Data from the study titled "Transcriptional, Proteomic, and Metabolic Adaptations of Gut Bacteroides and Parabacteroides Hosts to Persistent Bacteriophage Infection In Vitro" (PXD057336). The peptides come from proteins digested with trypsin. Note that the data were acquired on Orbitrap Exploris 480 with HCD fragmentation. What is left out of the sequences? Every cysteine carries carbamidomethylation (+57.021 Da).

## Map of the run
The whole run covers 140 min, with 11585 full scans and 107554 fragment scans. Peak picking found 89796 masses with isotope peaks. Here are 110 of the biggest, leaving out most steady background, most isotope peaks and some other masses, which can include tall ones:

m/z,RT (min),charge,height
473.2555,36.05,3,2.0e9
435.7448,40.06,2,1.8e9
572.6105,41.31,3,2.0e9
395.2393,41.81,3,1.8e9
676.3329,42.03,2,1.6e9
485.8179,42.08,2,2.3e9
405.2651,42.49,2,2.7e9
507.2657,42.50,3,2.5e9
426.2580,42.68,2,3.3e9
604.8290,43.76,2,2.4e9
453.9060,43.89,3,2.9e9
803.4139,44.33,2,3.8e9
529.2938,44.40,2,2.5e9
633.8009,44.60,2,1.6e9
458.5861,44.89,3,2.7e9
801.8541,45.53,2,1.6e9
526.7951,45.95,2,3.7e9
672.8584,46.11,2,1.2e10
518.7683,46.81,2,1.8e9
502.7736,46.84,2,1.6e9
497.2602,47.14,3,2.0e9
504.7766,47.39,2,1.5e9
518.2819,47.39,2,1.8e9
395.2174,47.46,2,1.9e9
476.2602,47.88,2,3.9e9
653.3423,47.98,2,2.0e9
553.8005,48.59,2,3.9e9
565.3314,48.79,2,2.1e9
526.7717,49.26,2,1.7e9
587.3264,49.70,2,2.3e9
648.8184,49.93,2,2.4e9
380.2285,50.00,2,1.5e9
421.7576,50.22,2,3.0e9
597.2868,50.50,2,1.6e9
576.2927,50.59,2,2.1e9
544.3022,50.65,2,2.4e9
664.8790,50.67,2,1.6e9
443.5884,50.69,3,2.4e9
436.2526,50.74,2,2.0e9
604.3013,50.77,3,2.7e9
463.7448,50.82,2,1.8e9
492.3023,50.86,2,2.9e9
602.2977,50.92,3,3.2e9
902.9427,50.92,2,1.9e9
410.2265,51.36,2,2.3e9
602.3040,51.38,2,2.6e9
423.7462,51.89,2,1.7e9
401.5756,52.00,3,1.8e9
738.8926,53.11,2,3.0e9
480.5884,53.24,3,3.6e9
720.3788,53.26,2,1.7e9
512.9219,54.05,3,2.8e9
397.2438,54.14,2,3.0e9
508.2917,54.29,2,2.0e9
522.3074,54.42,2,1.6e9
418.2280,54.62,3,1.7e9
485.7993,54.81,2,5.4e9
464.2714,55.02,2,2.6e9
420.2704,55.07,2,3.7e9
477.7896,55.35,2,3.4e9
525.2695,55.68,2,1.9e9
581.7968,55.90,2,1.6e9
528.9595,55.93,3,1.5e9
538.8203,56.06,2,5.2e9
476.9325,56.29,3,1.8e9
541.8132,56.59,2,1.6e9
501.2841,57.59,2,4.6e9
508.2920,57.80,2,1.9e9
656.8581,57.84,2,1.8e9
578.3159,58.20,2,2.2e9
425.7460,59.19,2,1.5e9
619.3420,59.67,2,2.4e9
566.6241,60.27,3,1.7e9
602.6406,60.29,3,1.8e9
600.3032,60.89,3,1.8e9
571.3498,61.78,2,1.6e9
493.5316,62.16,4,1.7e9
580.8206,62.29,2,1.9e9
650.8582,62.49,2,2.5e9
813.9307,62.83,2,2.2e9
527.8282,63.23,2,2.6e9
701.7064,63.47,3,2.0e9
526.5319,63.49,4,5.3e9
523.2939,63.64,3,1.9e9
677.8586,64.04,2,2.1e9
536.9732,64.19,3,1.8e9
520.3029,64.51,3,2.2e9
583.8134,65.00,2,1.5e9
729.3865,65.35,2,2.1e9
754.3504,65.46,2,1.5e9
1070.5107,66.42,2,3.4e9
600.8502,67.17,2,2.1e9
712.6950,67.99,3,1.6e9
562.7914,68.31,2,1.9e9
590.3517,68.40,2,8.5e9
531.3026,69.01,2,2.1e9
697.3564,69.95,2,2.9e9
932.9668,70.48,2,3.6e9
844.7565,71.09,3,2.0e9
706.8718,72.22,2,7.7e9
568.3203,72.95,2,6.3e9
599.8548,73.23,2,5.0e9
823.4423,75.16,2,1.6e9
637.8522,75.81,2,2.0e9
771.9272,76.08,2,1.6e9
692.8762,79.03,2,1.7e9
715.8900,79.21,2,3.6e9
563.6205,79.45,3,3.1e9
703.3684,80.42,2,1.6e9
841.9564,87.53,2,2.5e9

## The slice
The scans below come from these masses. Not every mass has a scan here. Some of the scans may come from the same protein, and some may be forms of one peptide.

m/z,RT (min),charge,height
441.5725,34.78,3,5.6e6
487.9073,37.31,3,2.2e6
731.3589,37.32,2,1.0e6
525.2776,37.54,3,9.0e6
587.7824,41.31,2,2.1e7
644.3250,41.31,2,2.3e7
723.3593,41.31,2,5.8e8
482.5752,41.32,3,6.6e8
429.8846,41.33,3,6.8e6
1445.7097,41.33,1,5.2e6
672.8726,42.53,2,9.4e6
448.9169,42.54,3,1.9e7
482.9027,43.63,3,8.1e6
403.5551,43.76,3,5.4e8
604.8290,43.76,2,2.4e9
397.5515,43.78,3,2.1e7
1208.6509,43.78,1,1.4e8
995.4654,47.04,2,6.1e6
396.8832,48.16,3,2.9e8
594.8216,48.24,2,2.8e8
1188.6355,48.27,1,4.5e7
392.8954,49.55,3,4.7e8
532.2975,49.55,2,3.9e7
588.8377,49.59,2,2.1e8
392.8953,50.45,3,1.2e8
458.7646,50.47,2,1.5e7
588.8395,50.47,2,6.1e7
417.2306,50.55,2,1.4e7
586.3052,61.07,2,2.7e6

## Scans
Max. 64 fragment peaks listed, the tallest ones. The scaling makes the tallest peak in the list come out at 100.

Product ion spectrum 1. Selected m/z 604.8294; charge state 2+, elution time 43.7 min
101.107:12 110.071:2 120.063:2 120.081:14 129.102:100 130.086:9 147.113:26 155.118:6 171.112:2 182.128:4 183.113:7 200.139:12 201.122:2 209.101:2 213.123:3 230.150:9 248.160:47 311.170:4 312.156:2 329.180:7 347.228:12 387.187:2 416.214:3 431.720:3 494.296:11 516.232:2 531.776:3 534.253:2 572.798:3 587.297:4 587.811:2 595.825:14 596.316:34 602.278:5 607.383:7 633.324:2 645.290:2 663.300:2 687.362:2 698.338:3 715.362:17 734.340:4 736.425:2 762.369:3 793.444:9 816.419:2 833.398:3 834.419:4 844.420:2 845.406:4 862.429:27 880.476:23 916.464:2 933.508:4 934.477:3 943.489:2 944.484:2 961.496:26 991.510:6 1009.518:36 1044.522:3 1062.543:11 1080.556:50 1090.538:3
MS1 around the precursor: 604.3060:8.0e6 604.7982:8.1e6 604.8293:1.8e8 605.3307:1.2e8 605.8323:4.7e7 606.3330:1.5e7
Sequence: KAESGELFVTK
How sure: high, 99%
Peak labels:
- a1, 101.107
- immonium F, 120.081
- y1-H2O, 129.102
- y1-NH3, 130.086
- y1, 147.113
- b2-H2O, 182.128
- b2-NH3, 183.113
- b2, 200.139
- internal-VT, 201.122
- y2-H2O, 230.150
- y2, 248.160
- b3-H2O, 311.170
- b3-NH3, 312.156
- b3, 329.180
- y3, 347.228
- internal-SGEL, 387.187
- b4, 416.214
- b8^2, 431.720
- y4, 494.296
- b10^2, 531.776
- precursor-H2O^2, 595.825
- precursor-NH3^2, 596.316
- b6, 602.278
- y5, 607.383
- a7, 687.362
- b7-NH3, 698.338
- b7, 715.362
- y6, 736.425
- y7, 793.444
- b8-H2O, 844.420
- b8-NH3, 845.406
- b8, 862.429
- y8, 880.476
- a9, 933.508
- b9-H2O, 943.489
- b9-H2O 13C, 944.484
- b9, 961.496
- y9-H2O, 991.510
- y9, 1009.518
- b10, 1062.543
- y10, 1080.556

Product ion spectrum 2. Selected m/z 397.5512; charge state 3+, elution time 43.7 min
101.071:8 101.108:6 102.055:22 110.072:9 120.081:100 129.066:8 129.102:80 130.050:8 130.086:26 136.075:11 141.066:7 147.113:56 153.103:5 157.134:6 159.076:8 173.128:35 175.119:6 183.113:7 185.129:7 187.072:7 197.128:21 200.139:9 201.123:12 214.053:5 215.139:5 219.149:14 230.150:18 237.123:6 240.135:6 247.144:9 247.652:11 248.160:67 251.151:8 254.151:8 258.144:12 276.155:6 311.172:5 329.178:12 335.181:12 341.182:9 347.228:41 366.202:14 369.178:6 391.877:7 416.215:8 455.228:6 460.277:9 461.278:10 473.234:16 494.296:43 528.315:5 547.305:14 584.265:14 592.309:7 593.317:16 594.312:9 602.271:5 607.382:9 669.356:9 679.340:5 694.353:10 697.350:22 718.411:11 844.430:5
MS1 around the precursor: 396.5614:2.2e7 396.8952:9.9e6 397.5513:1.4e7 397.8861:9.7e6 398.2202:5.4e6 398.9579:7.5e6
Compared with scan 1, this peptide measures about 18.01 Da lighter. Recurring here: scan 1's b2, b3, b4, y1, y2, y3, y4 and y5. Shifted by that mass: that scan's b6 to 584.265, b7 to 697.350, y6 to 718.411.
Sequence: KAESGE[-18.0106]LFVTK
How sure: fairly high, 90%
Peak labels:
- a1, 101.108
- immonium E, 102.055
- immonium F, 120.081
- y1-H2O, 129.102
- y1-NH3, 130.086
- y1, 147.113
- internal-VT-CO, 173.128
- b2-NH3, 183.113
- b2, 200.139
- internal-VT, 201.123
- internal-FV-CO, 219.149
- y2-H2O, 230.150
- b5^2, 237.123
- internal-FV, 247.144
- y4^2, 247.652
- y2, 248.160
- b3-H2O, 311.172
- b3, 329.178
- y3, 347.228
- internal-SGE[-18.0106]L, 369.178
- precursor-NH3^3, 391.877
- b4, 416.215
- b5-H2O, 455.228
- internal-LFVT, 461.278
- b5, 473.234
- y4, 494.296
- b6, 584.265
- y5, 607.382
- a7, 669.356
- b7-H2O, 679.340
- b7, 697.350
- y6, 718.411

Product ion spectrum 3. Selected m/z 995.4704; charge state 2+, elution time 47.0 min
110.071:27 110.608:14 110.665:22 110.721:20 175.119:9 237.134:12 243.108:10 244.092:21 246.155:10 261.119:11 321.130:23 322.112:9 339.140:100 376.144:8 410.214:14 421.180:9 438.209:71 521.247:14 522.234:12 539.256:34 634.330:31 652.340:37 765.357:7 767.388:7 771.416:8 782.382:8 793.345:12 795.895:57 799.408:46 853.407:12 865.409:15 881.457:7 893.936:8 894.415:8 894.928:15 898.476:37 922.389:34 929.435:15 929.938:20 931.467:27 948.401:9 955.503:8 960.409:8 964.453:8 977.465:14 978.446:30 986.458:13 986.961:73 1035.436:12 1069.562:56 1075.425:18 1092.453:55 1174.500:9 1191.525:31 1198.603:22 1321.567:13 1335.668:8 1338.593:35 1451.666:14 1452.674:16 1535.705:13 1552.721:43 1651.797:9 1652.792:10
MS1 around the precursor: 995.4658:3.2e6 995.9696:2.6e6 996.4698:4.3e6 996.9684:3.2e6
Sequence: SNHVTLFVGSKSNNEDQN
How sure: high, 99%
Peak labels:
- immonium H, 110.071
- internal-HV, 237.134
- y2-H2O, 243.108
- y2-NH3, 244.092
- y2, 261.119
- b3-H2O, 321.130
- b3-NH3, 322.112
- b3, 339.140
- y3, 376.144
- a4, 410.214
- b4-NH3, 421.180
- b4, 438.209
- b5-H2O, 521.247
- b5-NH3, 522.234
- b5, 539.256
- b6-H2O, 634.330
- b6, 652.340
- a7, 771.416
- b7-NH3, 782.382
- b7, 799.408
- b16^2, 865.409
- b8-NH3, 881.457
- y16^2, 894.928
- b8, 898.476
- b17^2, 929.435
- b17^2 13C, 929.938
- y8, 948.401
- b9, 955.503
- precursor-H2O^2, 986.458
- y9, 1035.436
- y10-NH3, 1075.425
- y10, 1092.453
- y11-NH3, 1174.500
- y11, 1191.525
- y12-NH3, 1321.567
- y12, 1338.593
- y13, 1451.666
- y13 13C, 1452.674
- y14-NH3, 1535.705
- y14, 1552.721
- y15, 1651.797
- y15 13C, 1652.792
Further peaks fit a co-eluting peptide: VGEDGPTHEPVEQEAQIR, 2+, precursor 995.97. Ions: y1 175.119, b8 793.345, b9 922.389, y9 1069.562, y10 1198.603, y11 1335.668

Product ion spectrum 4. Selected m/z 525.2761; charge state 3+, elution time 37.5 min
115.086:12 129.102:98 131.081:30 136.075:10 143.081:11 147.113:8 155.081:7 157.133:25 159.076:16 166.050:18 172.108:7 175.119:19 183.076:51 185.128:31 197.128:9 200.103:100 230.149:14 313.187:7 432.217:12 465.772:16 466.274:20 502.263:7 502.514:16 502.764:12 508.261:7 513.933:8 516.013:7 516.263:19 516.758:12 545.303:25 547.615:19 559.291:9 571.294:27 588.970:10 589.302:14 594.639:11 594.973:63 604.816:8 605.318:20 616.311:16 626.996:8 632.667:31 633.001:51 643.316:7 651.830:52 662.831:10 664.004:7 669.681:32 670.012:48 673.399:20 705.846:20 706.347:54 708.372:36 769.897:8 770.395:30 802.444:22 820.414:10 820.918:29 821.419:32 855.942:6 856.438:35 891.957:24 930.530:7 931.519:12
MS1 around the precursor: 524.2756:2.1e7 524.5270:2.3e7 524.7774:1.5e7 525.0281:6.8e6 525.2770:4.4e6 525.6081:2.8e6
Sequence: SAIANWEQKNERK
How sure: fairly high, 95%
Peak labels:
- y1-H2O, 129.102
- a2, 131.081
- y1, 147.113
- b2, 159.076
- y8^2, 559.291
- y9^2, 616.311
- b6, 643.316
- y10^2, 651.830
- b12-NH3^2, 705.846
- y11^2, 708.372
- y6, 802.444

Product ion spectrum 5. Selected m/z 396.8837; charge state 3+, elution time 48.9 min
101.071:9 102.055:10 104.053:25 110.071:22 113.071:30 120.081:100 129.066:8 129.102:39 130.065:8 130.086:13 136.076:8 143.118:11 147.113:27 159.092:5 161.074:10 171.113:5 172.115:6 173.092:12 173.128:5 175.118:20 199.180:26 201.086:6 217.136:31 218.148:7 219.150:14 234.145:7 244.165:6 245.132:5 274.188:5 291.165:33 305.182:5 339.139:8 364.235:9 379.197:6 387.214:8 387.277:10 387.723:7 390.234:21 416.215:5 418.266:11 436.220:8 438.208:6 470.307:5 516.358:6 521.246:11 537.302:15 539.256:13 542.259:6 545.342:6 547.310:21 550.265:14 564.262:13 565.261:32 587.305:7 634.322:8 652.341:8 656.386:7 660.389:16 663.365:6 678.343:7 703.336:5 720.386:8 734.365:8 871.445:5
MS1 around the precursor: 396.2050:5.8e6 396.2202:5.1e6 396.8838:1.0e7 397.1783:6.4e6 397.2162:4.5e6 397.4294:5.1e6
Relative to scan 3, this peptide measures about 801.30 Da lighter. Shared peaks include scan 3's b3, b4, b5 and b6. Moved by the same mass: scan 3's y9 to 234.145 (y2 here), y11 to 390.234 (y4 here), y12 to 537.302 (y5 here).
Sequence: SNHVTLFVGSK
How sure: high, 99%
Peak labels:
- immonium H, 110.071
- immonium F, 120.081
- y1-H2O, 129.102
- y1-NH3, 130.086
- y1, 147.113
- y2, 234.145
- y3, 291.165
- b3, 339.139
- y4, 390.234
- b4, 438.208
- b5-H2O, 521.246
- y5, 537.302
- b5, 539.256
- b6, 652.341

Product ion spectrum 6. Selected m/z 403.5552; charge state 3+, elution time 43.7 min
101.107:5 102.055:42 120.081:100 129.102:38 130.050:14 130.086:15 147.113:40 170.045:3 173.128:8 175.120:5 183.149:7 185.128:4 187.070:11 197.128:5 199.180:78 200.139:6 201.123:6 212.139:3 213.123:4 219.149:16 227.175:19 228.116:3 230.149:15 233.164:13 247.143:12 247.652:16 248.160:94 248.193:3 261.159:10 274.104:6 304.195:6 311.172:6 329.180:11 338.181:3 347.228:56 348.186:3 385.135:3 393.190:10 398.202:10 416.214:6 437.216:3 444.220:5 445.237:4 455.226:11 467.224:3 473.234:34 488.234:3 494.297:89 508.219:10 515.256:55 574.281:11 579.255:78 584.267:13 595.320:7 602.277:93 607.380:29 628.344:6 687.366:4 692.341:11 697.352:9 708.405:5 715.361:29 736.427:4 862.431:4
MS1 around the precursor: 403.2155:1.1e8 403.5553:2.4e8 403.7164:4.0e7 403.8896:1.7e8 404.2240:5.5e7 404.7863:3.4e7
Same neutral mass as scan 1, at another charge and at about the same time. Shared peaks include that scan's b7, b8, y1, y2, y3, y4, y5 and y6.
Sequence: KAESGELFVTK
How sure: high, 99%
Peak labels:
- a1, 101.107
- immonium E, 102.055
- immonium F, 120.081
- y1-H2O, 129.102
- y1-NH3, 130.086
- y1, 147.113
- internal-VT-CO, 173.128
- internal-GE, 187.070
- b2, 200.139
- internal-VT, 201.123
- internal-FV-CO, 219.149
- b5-H2O^2, 228.116
- y2-H2O, 230.149
- internal-LF-CO, 233.164
- internal-FV, 247.143
- y4^2, 247.652
- y2, 248.160
- internal-LF, 261.159
- internal-ESG, 274.104
- y5^2, 304.195
- b3-H2O, 311.172
- b3, 329.180
- y3, 347.228
- b4-H2O, 398.202
- b4, 416.214
- a5, 445.237
- b5-H2O, 455.226
- b5, 473.234
- y4, 494.297
- a6, 574.281
- b6-H2O, 584.267
- b6, 602.277
- y5, 607.380
- a7, 687.366
- b7-H2O, 697.352
- b7, 715.361
- y6, 736.427
- b8, 862.431
Further peaks fit a co-eluting peptide: LIADAM[+15.9949]R, 2+, precursor 403.22. Ions: y1 175.120, b2 227.175, y3 393.190, y4 508.219, y5 579.255, y6 692.341

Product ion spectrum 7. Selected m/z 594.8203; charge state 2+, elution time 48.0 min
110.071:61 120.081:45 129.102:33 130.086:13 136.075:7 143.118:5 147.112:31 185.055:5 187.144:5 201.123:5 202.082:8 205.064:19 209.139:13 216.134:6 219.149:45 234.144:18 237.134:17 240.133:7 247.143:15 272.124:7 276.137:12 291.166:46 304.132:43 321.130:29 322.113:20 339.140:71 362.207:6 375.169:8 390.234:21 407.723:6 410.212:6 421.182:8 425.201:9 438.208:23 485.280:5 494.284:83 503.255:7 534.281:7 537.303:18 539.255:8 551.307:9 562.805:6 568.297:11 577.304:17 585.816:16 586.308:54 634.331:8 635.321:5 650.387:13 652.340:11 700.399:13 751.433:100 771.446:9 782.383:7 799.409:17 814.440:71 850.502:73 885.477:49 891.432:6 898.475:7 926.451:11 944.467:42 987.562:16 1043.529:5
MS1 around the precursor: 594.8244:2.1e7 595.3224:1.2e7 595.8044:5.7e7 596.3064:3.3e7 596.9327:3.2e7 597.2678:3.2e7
The same neutral mass as scan 5, in a different charge state. Shared peaks include scan 5's b4, b5, b6, y1, y2, y3, y4 and y5.
Sequence: SNHVTLFVGSK
How sure: high, 99%
Peak labels:
- immonium H, 110.071
- immonium F, 120.081
- y1-H2O, 129.102
- y1-NH3, 130.086
- y1, 147.112
- b2-NH3, 185.055
- internal-VT, 201.123
- b2, 202.082
- internal-HV-CO, 209.139
- y2-H2O, 216.134
- internal-FV-CO, 219.149
- y2, 234.144
- internal-HV, 237.134
- internal-FV, 247.143
- y3, 291.166
- b3-H2O, 321.130
- b3-NH3, 322.113
- b3, 339.140
- internal-TLF, 362.207
- y4, 390.234
- a4, 410.212
- b4-NH3, 421.182
- b4, 438.208
- y9-H2O^2, 485.280
- y9^2, 494.284
- y5, 537.303
- b5, 539.255
- y10^2, 551.307
- precursor-H2O^2, 585.816
- precursor-NH3^2, 586.308
- b6-H2O, 634.331
- y6, 650.387
- b6, 652.340
- y7, 751.433
- b7-NH3, 782.383
- b7, 799.409
- y8, 850.502
- b8, 898.475
- y9, 987.562
Further peaks fit a co-eluting peptide: M[+15.9949]GVAPTISGPSR, 2+, precursor 594.80. Ions: b2 205.064, b3 304.132, b4 375.169, y5 503.255, y8 814.440, y9 885.477

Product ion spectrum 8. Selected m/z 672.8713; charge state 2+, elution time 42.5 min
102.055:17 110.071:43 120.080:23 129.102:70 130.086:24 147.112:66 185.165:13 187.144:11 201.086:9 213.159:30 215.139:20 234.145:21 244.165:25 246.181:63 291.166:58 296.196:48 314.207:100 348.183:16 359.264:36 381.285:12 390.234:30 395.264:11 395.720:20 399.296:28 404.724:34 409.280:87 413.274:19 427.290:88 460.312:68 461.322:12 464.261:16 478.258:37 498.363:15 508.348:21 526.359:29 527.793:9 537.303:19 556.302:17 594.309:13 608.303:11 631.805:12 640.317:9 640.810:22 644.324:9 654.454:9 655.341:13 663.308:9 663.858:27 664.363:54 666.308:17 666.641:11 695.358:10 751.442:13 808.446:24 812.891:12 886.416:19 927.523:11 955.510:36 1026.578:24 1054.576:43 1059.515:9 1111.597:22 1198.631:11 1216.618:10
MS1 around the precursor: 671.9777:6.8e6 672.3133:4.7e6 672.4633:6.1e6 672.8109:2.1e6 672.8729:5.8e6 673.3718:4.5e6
Relative to scan 5, this peptide measures about 156.10 Da heavier. Shared peaks include that scan's y1, y2, y3, y4 and y5. Moved by the same mass: scan 5's b4 to 594.309 (b5 here), b5 to 695.358 (b6 here), b6 to 808.446 (b7 here).
Sequence: RSNHVTLFVGSK
How sure: high, 99%
Peak labels:
- immonium H, 110.071
- immonium F, 120.080
- y1-H2O, 129.102
- y1-NH3, 130.086
- y1, 147.112
- y2, 234.145
- y3, 291.166
- internal-VTL-H2O, 296.196
- internal-VTL, 314.207
- b6^2, 348.183
- y4, 390.234
- b7-H2O^2, 395.720
- b7^2, 404.724
- b8^2, 478.258
- b9^2, 527.793
- y5, 537.303
- b10^2, 556.302
- b5, 594.309
- precursor-NH3^2, 664.363
- b6, 695.358
- b7, 808.446
- b8, 955.510
- a9, 1026.578
- b9, 1054.576
- b10, 1111.597
- b11, 1198.631

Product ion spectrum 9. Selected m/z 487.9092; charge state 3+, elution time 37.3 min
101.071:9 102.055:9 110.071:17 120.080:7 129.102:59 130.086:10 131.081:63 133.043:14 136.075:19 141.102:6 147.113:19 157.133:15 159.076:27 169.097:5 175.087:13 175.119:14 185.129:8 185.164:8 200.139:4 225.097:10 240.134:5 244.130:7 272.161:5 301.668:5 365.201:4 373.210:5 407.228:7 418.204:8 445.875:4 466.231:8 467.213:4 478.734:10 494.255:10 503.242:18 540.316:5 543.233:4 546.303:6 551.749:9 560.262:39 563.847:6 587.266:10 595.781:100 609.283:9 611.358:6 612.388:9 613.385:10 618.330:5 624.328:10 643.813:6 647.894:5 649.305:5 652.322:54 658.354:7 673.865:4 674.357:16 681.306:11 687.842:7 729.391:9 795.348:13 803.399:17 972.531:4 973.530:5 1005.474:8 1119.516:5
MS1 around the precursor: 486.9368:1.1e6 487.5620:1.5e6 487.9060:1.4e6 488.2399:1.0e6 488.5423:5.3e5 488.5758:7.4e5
Against scan 4, this peptide measures about 112.10 Da lighter. Recurring here: that scan's b2. Shifted by that mass, divided by the ion's charge: that scan's y8^2 to 503.242 (y7^2 here), y9^2 to 560.262 (y8^2 here), y10^2 to 595.781 (y9^2 here), y11^2 to 652.322 (y10^2 here).
Sequence: SAIANW[+15.9949]EQKNER
How sure: fairly high, 90%
Peak labels:
- immonium Q, 101.071
- immonium E, 102.055
- a2, 131.081
- internal-AI-CO, 157.133
- b2, 159.076
- y1, 175.119
- internal-AI, 185.129
- b3, 272.161
- y3, 418.204
- y7^2, 503.242
- y4, 546.303
- y8-NH3^2, 551.749
- y8^2, 560.262
- y9-NH3^2, 587.266
- y9^2, 595.781
- y10-NH3^2, 643.813
- y10^2, 652.322
- y5, 674.357
- y11^2, 687.842
- y6, 803.399
- y7, 1005.474
- y8, 1119.516

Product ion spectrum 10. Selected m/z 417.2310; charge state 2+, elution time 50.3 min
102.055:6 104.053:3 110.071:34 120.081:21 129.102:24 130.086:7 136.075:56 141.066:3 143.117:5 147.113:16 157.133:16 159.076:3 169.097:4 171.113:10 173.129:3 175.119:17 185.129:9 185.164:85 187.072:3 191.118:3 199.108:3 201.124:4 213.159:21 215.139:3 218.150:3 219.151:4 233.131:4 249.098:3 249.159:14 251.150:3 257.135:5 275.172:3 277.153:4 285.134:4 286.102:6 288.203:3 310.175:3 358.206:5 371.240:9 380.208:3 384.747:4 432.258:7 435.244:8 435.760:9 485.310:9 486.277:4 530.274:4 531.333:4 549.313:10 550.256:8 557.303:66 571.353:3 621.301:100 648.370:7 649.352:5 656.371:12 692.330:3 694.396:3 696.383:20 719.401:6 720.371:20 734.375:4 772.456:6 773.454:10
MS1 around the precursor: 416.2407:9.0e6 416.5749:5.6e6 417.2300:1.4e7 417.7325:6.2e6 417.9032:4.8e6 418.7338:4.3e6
Sequence: LVADM[+15.9949]IR
How sure: high, 99%
Peak labels:
- immonium M, 104.053
- y1, 175.119
- a2, 185.164
- b2, 213.159
- y2, 288.203
- y3-CH4SO, 371.240
- y3, 435.244
- y5-CH4SO, 557.303
- y5, 621.301
- y6-CH4SO, 656.371
- y6, 720.371

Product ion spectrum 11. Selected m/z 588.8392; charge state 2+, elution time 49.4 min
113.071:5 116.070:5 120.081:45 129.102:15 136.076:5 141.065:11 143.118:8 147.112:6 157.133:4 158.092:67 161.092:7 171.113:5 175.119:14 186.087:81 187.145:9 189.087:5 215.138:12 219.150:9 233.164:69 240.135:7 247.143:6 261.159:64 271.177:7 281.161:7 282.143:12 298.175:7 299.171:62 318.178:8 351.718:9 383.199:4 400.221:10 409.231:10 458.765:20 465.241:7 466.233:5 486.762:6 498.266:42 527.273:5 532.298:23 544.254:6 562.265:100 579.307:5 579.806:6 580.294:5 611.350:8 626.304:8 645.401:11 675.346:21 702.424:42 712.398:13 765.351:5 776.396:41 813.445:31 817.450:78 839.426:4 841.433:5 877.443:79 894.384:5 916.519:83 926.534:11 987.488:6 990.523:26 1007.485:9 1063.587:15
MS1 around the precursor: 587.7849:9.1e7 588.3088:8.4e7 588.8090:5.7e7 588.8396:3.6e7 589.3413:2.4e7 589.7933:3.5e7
Sequence: IFVDGGATLKR
How sure: high, 99%
Peak labels:
- immonium F, 120.081
- y1-NH3, 158.092
- y1, 175.119
- internal-TL-CO, 187.145
- internal-TL, 215.138
- internal-FV-CO, 219.150
- a2, 233.164
- internal-FV, 247.143
- b2, 261.159
- y7^2, 351.718
- y8-H2O^2, 400.221
- y8^2, 409.231
- y9^2, 458.765
- y10^2, 532.298
- y6, 645.401
- y7, 702.424
- y8, 817.450
- y9, 916.519
- y10, 1063.587
Further peaks fit a co-eluting peptide: NALTTLPM[+15.9949]GGGK, 2+, precursor 588.31. Ions: y1 147.112, b2 186.087, b3 299.171, y4 318.178, y6 562.265, y7 675.346, y8 776.396, y9 877.443, y10 990.523

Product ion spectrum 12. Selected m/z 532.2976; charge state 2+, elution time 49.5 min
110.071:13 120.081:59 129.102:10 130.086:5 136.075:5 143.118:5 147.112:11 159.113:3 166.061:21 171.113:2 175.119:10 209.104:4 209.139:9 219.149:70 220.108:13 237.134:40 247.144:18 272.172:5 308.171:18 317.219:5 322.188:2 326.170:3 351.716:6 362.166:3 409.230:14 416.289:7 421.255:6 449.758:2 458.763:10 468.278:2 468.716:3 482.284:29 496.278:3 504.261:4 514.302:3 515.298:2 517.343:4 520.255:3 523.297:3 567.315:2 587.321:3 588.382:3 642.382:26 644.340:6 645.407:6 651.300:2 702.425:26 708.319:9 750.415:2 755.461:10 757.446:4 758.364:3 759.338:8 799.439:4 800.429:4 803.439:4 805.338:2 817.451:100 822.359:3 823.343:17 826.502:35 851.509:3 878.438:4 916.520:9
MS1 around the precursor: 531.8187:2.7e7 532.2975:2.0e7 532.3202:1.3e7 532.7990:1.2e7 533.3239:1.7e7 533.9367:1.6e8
Relative to scan 11, this peptide measures about 113.08 Da lighter. Recurring here: that scan's y1, y6, y7, y7^2, y8, y8^2, y9 and y9^2.
Sequence: FVDGGATLKR
How sure: high, 99%
Peak labels:
- immonium F, 120.081
- y1, 175.119
- a2, 219.149
- b2, 247.144
- y7^2, 351.716
- y8^2, 409.230
- y9-H2O^2, 449.758
- y9^2, 458.763
- y4, 517.343
- precursor-H2O^2, 523.297
- y5, 588.382
- y6, 645.407
- y7, 702.425
- y8-H2O, 799.439
- y8-NH3, 800.429
- y8, 817.451
- y9, 916.520

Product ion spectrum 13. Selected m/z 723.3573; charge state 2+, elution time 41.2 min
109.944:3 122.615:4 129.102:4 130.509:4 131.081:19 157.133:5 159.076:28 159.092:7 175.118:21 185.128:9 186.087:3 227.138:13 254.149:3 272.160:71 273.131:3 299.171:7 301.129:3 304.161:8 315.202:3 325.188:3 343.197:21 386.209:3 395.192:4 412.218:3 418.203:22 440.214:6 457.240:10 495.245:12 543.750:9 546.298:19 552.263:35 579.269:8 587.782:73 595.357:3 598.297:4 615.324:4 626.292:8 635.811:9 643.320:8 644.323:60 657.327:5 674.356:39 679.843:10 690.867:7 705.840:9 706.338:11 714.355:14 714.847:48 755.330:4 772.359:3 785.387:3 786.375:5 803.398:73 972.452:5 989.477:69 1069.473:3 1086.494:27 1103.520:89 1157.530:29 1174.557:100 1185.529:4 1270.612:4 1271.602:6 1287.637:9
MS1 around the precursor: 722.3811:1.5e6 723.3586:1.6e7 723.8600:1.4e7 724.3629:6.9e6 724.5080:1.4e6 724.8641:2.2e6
Compared with scan 9, the neutral mass is about 16.01 Da lighter. The peaks in common include scan 9's b2, b3, y1, y3, y4, y5 and y6. Moved by the same mass, divided by the ion's charge: scan 9's y7 to 989.477, y7^2 to 495.245, y8 to 1103.520, y8^2 to 552.263, y9^2 to 587.782.
Sequence: SAIANWEQKNER
How sure: high, 99%
Peak labels:
- a2, 131.081
- internal-AI-CO, 157.133
- b2, 159.076
- immonium W, 159.092
- y1, 175.118
- internal-AI, 185.128
- internal-AN, 186.087
- b3-H2O, 254.149
- b3, 272.160
- internal-IAN, 299.171
- internal-NW, 301.129
- y2, 304.161
- a4, 315.202
- b4-H2O, 325.188
- b4, 343.197
- y3, 418.203
- b5-NH3, 440.214
- b5, 457.240
- y7^2, 495.245
- y8-NH3^2, 543.750
- y4, 546.298
- y8^2, 552.263
- y9-NH3^2, 579.269
- y9^2, 587.782
- a6, 615.324
- b6-NH3, 626.292
- y10-NH3^2, 635.811
- b6, 643.320
- y10^2, 644.323
- y5-NH3, 657.327
- y5, 674.356
- y11^2, 679.843
- precursor-H2O^2, 714.355
- precursor-NH3^2, 714.847
- b7-NH3, 755.330
- b7, 772.359
- y6-H2O, 785.387
- y6-NH3, 786.375
- y6, 803.398
- y7-NH3, 972.452
- y7, 989.477
- y8-NH3, 1086.494
- y8, 1103.520
- y9-NH3, 1157.530
- y9, 1174.557
- y10-NH3, 1270.612
- b11, 1271.602
- y10, 1287.637

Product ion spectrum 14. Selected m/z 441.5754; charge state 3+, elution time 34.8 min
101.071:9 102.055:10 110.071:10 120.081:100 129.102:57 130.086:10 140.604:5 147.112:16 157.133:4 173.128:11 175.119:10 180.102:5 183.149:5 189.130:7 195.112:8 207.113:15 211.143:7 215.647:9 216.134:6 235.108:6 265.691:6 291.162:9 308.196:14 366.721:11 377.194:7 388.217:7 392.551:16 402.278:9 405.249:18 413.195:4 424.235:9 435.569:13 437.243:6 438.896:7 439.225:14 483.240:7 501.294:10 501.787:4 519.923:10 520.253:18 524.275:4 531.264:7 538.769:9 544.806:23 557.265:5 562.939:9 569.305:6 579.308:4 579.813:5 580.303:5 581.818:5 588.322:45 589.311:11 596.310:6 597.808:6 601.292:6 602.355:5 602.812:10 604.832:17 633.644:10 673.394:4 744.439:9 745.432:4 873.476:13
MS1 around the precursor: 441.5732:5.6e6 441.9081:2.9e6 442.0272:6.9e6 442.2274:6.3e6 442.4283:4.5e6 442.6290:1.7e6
Sequence: FSSKEAAARVEK
How sure: high, 99%
Peak labels:
- immonium E, 102.055
- immonium F, 120.081
- y1-H2O, 129.102
- y1-NH3, 130.086
- y1, 147.112
- a2, 207.113
- b2, 235.108
- y11^3, 392.551
- precursor-H2O^3, 435.569
- y8^2, 437.243
- y9^2, 501.294
- b10^2, 524.275
- y10^2, 544.806
- y11-NH3^2, 579.813
- y11^2, 588.322
- y5, 602.355
- y6, 673.394
- y7, 744.439
- y8, 873.476

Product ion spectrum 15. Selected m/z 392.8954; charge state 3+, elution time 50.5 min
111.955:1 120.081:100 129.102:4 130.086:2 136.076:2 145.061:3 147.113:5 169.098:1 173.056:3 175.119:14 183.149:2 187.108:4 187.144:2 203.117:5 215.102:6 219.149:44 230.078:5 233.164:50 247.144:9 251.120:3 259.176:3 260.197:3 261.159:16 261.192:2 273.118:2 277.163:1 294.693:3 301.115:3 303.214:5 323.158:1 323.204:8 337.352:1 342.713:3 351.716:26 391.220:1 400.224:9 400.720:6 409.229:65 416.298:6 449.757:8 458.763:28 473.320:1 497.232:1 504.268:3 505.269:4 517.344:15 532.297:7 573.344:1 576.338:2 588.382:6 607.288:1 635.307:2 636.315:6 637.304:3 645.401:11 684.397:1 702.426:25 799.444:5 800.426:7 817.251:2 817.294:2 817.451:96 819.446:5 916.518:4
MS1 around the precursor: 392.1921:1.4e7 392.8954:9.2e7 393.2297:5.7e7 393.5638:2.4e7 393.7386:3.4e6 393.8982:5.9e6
The same neutral mass as scan 11, in a different charge state. Recurring here: scan 11's y6, y7, y7^2, y8, y8^2, y9, y9^2 and y10^2.
Sequence: IFVDGGATLKR
How sure: high, 99%
Peak labels:
- immonium F, 120.081
- internal-DG-CO, 145.061
- internal-DG, 173.056
- y1, 175.119
- internal-VD-CO, 187.108
- internal-VD, 215.102
- internal-FV-CO, 219.149
- internal-DGG, 230.078
- a2, 233.164
- internal-FV, 247.144
- y4^2, 259.176
- b2, 261.159
- y5^2, 294.693
- internal-DGGA, 301.115
- y2, 303.214
- y6^2, 323.204
- y7-H2O^2, 342.713
- y7^2, 351.716
- y8-H2O^2, 400.224
- y8-NH3^2, 400.720
- y8^2, 409.229
- y3, 416.298
- y9-H2O^2, 449.757
- y9^2, 458.763
- y4, 517.344
- y10^2, 532.297
- y5, 588.382
- y6, 645.401
- y7, 702.426
- y8-H2O, 799.444
- y8-NH3, 800.426
- y8, 817.451
- y9, 916.518

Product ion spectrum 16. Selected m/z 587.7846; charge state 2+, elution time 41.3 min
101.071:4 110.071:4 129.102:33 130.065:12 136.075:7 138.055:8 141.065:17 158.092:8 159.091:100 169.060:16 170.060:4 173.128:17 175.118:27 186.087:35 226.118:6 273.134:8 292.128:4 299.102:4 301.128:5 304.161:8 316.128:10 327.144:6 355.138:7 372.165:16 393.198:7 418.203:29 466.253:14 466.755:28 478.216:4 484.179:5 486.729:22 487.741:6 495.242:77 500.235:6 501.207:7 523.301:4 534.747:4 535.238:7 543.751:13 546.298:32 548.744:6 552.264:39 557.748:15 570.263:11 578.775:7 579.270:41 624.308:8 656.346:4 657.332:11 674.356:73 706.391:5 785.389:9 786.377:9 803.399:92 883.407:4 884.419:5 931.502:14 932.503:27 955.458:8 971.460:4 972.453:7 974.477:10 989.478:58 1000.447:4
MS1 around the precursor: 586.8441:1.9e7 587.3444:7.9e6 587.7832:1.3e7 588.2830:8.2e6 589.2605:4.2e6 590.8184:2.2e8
Compared with scan 13, the neutral mass is about 271.15 Da lighter. The two peak together, so the shorter may have broken off the longer in the ion source. Shared peaks include scan 13's y2, y3, y4, y5, y6, y7, y7^2 and y8^2. Moved by the same mass: scan 13's b6 to 372.165 (b3 here), b7 to 501.207 (b4 here), b11 to 1000.447 (b8 here).
Sequence: ANWEQKNER
How sure: high, 99%
Peak labels:
- immonium Q, 101.071
- a2, 158.092
- immonium W, 159.091
- b2-NH3, 169.060
- y1, 175.118
- b2, 186.087
- internal-NW-CO, 273.134
- internal-NW, 301.128
- y2, 304.161
- internal-WE, 316.128
- b3-NH3, 355.138
- b3, 372.165
- y6-H2O^2, 393.198
- y3, 418.203
- b4-NH3, 484.179
- y7-NH3^2, 486.729
- y7^2, 495.242
- b4, 501.207
- y8-NH3^2, 543.751
- y4, 546.298
- y8^2, 552.264
- precursor-H2O^2, 578.775
- precursor-NH3^2, 579.270
- y5-H2O, 656.346
- y5-NH3, 657.332
- y5, 674.356
- y6-H2O, 785.389
- y6-NH3, 786.377
- y6, 803.399
- y7-H2O, 971.460
- y7-NH3, 972.453
- y7, 989.478
- b8, 1000.447

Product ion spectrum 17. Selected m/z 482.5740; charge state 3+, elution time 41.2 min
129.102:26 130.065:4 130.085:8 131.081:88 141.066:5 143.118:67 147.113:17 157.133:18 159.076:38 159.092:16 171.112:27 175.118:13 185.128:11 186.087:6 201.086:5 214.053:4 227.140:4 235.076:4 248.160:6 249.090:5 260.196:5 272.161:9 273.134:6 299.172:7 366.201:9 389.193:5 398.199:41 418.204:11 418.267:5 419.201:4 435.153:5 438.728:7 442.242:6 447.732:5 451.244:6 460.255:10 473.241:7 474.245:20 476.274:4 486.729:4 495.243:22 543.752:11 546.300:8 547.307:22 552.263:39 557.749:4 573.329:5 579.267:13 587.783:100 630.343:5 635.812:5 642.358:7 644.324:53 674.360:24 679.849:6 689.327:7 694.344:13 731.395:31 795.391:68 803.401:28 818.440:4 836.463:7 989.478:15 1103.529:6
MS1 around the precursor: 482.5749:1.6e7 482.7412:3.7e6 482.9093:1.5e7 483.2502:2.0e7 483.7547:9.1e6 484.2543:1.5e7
The same neutral mass as scan 13, in a different charge state and at about the same time. Recurring here: scan 13's y6, y7, y7^2, y8, y8^2, y9^2, y10^2 and y11^2.
Sequence: SAIANWEQKNER
How sure: high, 99%
Peak labels:
- a2, 131.081
- b2-H2O, 141.066
- internal-AI-CO, 157.133
- b2, 159.076
- immonium W, 159.092
- y1, 175.118
- internal-AI, 185.128
- internal-AN, 186.087
- b3, 272.161
- internal-IAN, 299.172
- y3, 418.204
- y7-NH3^2, 486.729
- y7^2, 495.243
- y8-NH3^2, 543.752
- y4, 546.300
- y8^2, 552.263
- y9-NH3^2, 579.267
- y9^2, 587.783
- y10-NH3^2, 635.812
- y10^2, 644.324
- y5, 674.360
- y11^2, 679.849
- y6, 803.401
- y7, 989.478
- y8, 1103.529
Further peaks fit a co-eluting peptide: AVTM[+15.9949]ADITK, 2+, precursor 483.25. Ions: y1 147.113, b2 171.112, y2 248.160, y4 476.274, y5 547.307, y6 694.344, y7 795.391

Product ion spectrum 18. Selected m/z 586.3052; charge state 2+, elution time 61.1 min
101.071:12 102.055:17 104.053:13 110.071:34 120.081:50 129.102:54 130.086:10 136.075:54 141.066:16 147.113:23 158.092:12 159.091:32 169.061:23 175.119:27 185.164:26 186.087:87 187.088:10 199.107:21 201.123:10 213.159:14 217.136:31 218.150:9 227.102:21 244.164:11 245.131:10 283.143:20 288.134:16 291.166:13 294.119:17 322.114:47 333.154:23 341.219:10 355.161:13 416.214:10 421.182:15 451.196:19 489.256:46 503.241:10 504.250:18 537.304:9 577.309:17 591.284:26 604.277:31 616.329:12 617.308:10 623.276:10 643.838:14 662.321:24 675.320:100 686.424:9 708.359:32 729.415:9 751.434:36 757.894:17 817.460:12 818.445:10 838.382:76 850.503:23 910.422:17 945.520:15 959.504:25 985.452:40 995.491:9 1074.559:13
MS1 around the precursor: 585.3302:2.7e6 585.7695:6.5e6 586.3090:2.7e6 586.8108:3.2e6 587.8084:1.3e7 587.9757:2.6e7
Against scan 7, the neutral mass is about 17.03 Da lighter. Shared peaks include that scan's y1, y3, y5, y7 and y8. Moved by the same mass: that scan's b3 to 322.114, b4 to 421.182.
Sequence: SN[-17.0265]HVTLFVGSK
How sure: medium, 65%
Lower-ranked matches: something else (very low, 35%)
Peak labels:
- immonium H, 110.071
- immonium F, 120.081
- y1-H2O, 129.102
- y1-NH3, 130.086
- y1, 147.113
- y3, 291.166
- a3, 294.119
- b3, 322.114
- b4, 421.182
- b10-H2O^2, 504.250
- y5, 537.304
- precursor-H2O^2, 577.309
- b6-H2O, 617.308
- y7, 751.434
- y8, 850.503

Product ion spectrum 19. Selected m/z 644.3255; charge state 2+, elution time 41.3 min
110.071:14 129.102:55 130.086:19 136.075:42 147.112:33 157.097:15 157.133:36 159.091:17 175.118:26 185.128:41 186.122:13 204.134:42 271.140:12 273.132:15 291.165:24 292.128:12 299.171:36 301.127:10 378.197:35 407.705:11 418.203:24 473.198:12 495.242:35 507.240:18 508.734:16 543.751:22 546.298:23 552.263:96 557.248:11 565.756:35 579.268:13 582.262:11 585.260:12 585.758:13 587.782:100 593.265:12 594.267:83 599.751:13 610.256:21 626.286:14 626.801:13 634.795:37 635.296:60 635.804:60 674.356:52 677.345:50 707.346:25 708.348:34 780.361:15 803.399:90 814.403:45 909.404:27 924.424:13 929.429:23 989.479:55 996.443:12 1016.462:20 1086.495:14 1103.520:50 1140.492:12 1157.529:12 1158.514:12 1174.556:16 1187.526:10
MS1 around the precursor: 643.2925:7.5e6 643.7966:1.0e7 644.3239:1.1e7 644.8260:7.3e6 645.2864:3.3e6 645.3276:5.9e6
Against scan 16, this peptide measures about 113.08 Da heavier. The two peak together, so the shorter may have broken off the longer in the ion source. Shared peaks include that scan's y1, y3, y4, y5, y6, y7, y7^2 and y8^2. Moved by the same mass: that scan's b2 to 299.171 (b3 here).
Sequence: IANWEQKNER
How sure: high, 99%
Peak labels:
- a2, 157.133
- immonium W, 159.091
- y1, 175.118
- b2, 185.128
- internal-NW-CO, 273.132
- b3, 299.171
- internal-NW, 301.127
- y3, 418.203
- y7^2, 495.242
- y8-NH3^2, 543.751
- y4, 546.298
- y8^2, 552.263
- y9-NH3^2, 579.268
- y9^2, 587.782
- y5, 674.356
- y6, 803.399
- y7, 989.479
- y8-NH3, 1086.495
- y8, 1103.520
- y9-NH3, 1157.529
- y9, 1174.556

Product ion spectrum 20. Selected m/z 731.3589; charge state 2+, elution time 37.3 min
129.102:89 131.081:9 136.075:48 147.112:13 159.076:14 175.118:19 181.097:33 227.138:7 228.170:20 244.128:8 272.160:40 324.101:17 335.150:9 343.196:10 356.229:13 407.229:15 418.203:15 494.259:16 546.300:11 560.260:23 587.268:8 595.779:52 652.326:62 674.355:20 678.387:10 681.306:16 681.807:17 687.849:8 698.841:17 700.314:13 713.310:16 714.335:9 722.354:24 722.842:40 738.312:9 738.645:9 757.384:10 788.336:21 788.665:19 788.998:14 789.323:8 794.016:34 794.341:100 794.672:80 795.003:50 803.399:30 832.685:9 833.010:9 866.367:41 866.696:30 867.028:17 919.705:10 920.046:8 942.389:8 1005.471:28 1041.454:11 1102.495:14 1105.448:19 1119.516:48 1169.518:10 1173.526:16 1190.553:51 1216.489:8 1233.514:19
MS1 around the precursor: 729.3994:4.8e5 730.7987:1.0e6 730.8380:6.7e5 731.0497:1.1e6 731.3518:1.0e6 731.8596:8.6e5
The same neutral mass as scan 9, in a different charge state and at about the same time. Shared peaks include scan 9's y4, y5, y6, y7, y8, y8^2, y9^2 and y10^2.
Sequence: SAIANW[+15.9949]EQKNER
How sure: fairly high, 90%
Peak labels:
- a2, 131.081
- b2, 159.076
- y1, 175.118
- b3, 272.160
- b4, 343.196
- y3, 418.203
- y4, 546.300
- y8^2, 560.260
- y9-NH3^2, 587.268
- y9^2, 595.779
- y10^2, 652.326
- y5, 674.355
- precursor-H2O^2, 722.354
- precursor-NH3^2, 722.842
- y6, 803.399
- y7, 1005.471
- y8-NH3, 1102.495
- y8, 1119.516
- y9-NH3, 1173.526
- y9, 1190.553

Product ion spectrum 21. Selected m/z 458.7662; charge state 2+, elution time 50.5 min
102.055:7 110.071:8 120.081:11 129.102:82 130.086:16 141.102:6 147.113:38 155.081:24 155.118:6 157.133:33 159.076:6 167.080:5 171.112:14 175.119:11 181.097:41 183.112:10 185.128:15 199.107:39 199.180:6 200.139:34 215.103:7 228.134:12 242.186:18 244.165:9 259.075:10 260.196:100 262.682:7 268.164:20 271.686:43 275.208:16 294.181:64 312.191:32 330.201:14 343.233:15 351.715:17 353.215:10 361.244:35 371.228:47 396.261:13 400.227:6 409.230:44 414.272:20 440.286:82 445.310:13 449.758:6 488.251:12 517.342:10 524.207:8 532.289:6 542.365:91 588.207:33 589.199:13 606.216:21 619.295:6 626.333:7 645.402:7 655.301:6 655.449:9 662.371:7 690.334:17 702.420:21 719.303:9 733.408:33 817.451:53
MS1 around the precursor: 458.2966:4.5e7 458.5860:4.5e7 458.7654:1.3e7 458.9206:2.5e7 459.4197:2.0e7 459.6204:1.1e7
Against scan 12, the neutral mass is about 147.06 Da lighter. Recurring here: that scan's y1, y4, y6, y7, y7^2, y8 and y8^2.
Sequence: VDGGATLKR
How sure: medium, 70%
Lower-ranked matches: something else (very low, 30%)
Peak labels:
- y1, 175.119
- b2, 215.103
- y7^2, 351.715
- y8-H2O^2, 400.227
- y8^2, 409.230
- precursor-H2O^2, 449.758
- y4, 517.342
- y6, 645.402
- y7, 702.420
- y8, 817.451

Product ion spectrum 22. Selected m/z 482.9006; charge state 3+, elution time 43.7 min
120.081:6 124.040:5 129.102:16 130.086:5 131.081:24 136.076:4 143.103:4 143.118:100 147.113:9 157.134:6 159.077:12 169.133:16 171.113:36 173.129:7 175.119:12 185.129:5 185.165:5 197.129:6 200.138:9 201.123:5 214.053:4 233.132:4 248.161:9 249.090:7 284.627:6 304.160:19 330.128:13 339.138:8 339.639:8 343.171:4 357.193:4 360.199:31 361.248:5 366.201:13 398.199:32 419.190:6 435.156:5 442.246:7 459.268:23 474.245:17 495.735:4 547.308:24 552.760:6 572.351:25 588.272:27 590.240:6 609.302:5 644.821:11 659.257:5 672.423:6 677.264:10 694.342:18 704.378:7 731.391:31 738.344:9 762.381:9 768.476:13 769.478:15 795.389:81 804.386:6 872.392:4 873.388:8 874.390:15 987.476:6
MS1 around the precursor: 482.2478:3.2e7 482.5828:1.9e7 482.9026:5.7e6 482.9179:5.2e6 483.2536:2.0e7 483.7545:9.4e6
Relative to scan 17, this peptide measures about 0.98 Da heavier. Recurring here: scan 17's b2 and y1. Moved by the same mass, divided by the ion's charge: that scan's y3 to 419.190, y6 to 804.386, y7^2 to 495.735, y8^2 to 552.760, y9^2 to 588.272.
Sequence: SAIANWEQKN[+0.9840]ER
How sure: fairly high, 90%
Peak labels:
- a2, 131.081
- b2, 159.077
- y1, 175.119
- y2, 304.160
- y3, 419.190
- y7^2, 495.735
- y8^2, 552.760
- y9^2, 588.272
- y10^2, 644.821
- y6, 804.386

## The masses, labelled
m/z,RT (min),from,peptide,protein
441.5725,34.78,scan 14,FSSKEAAARVEK,rplV
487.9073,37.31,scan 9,SAIANW[+15.9949]EQKNER,rplV
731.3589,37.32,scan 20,SAIANW[+15.9949]EQKNER,rplV
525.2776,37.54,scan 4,SAIANWEQKNERK,rplV
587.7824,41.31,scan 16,ANWEQKNER,rplV
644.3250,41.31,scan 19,IANWEQKNER,rplV
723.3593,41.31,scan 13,SAIANWEQKNER,rplV
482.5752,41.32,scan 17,SAIANWEQKNER,rplV
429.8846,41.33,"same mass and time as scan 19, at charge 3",IANWEQKNER,rplV
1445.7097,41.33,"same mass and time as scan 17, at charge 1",SAIANWEQKNER,rplV
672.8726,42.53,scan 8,RSNHVTLFVGSK,rplV
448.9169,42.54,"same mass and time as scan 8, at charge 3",RSNHVTLFVGSK,rplV
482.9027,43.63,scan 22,SAIANWEQKN[+0.9840]ER,rplV
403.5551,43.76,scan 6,KAESGELFVTK,rplV
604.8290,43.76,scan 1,KAESGELFVTK,rplV
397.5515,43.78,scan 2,KAESGE[-18.0106]LFVTK,rplV
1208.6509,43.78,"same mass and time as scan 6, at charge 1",KAESGELFVTK,rplV
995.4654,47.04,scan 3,SNHVTLFVGSKSNNEDQN,rplV
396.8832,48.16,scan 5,SNHVTLFVGSK,rplV
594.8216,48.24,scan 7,SNHVTLFVGSK,rplV
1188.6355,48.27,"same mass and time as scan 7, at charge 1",SNHVTLFVGSK,rplV
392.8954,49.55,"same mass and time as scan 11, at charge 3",IFVDGGATLKR,rplV
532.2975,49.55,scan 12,FVDGGATLKR,rplV
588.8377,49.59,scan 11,IFVDGGATLKR,rplV
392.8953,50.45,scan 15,IFVDGGATLKR,rplV
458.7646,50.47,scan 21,VDGGATLKR (uncertain),"rplV, if the peptide is right"
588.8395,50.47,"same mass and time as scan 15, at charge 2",IFVDGGATLKR,rplV
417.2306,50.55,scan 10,LVADM[+15.9949]IR,rplV
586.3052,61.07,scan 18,SN[-17.0265]HVTLFVGSK (uncertain),"rplV, if the peptide is right"

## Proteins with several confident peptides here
- Scans 1, 2, 3, 4, 5, 6, 7, 8, 9, 10, 11, 12, 13, 14, 15, 16, 17, 19, 20 and 22: 12 peptides of Large ribosomal subunit protein uL22 (rplV, A0A3E4L2D6, Bacteroides intestinalis). These scans cover residues 36-42, 55-66, 70-103 and 118-136 of its 136 residues. Scans 18 and 21 may belong here too.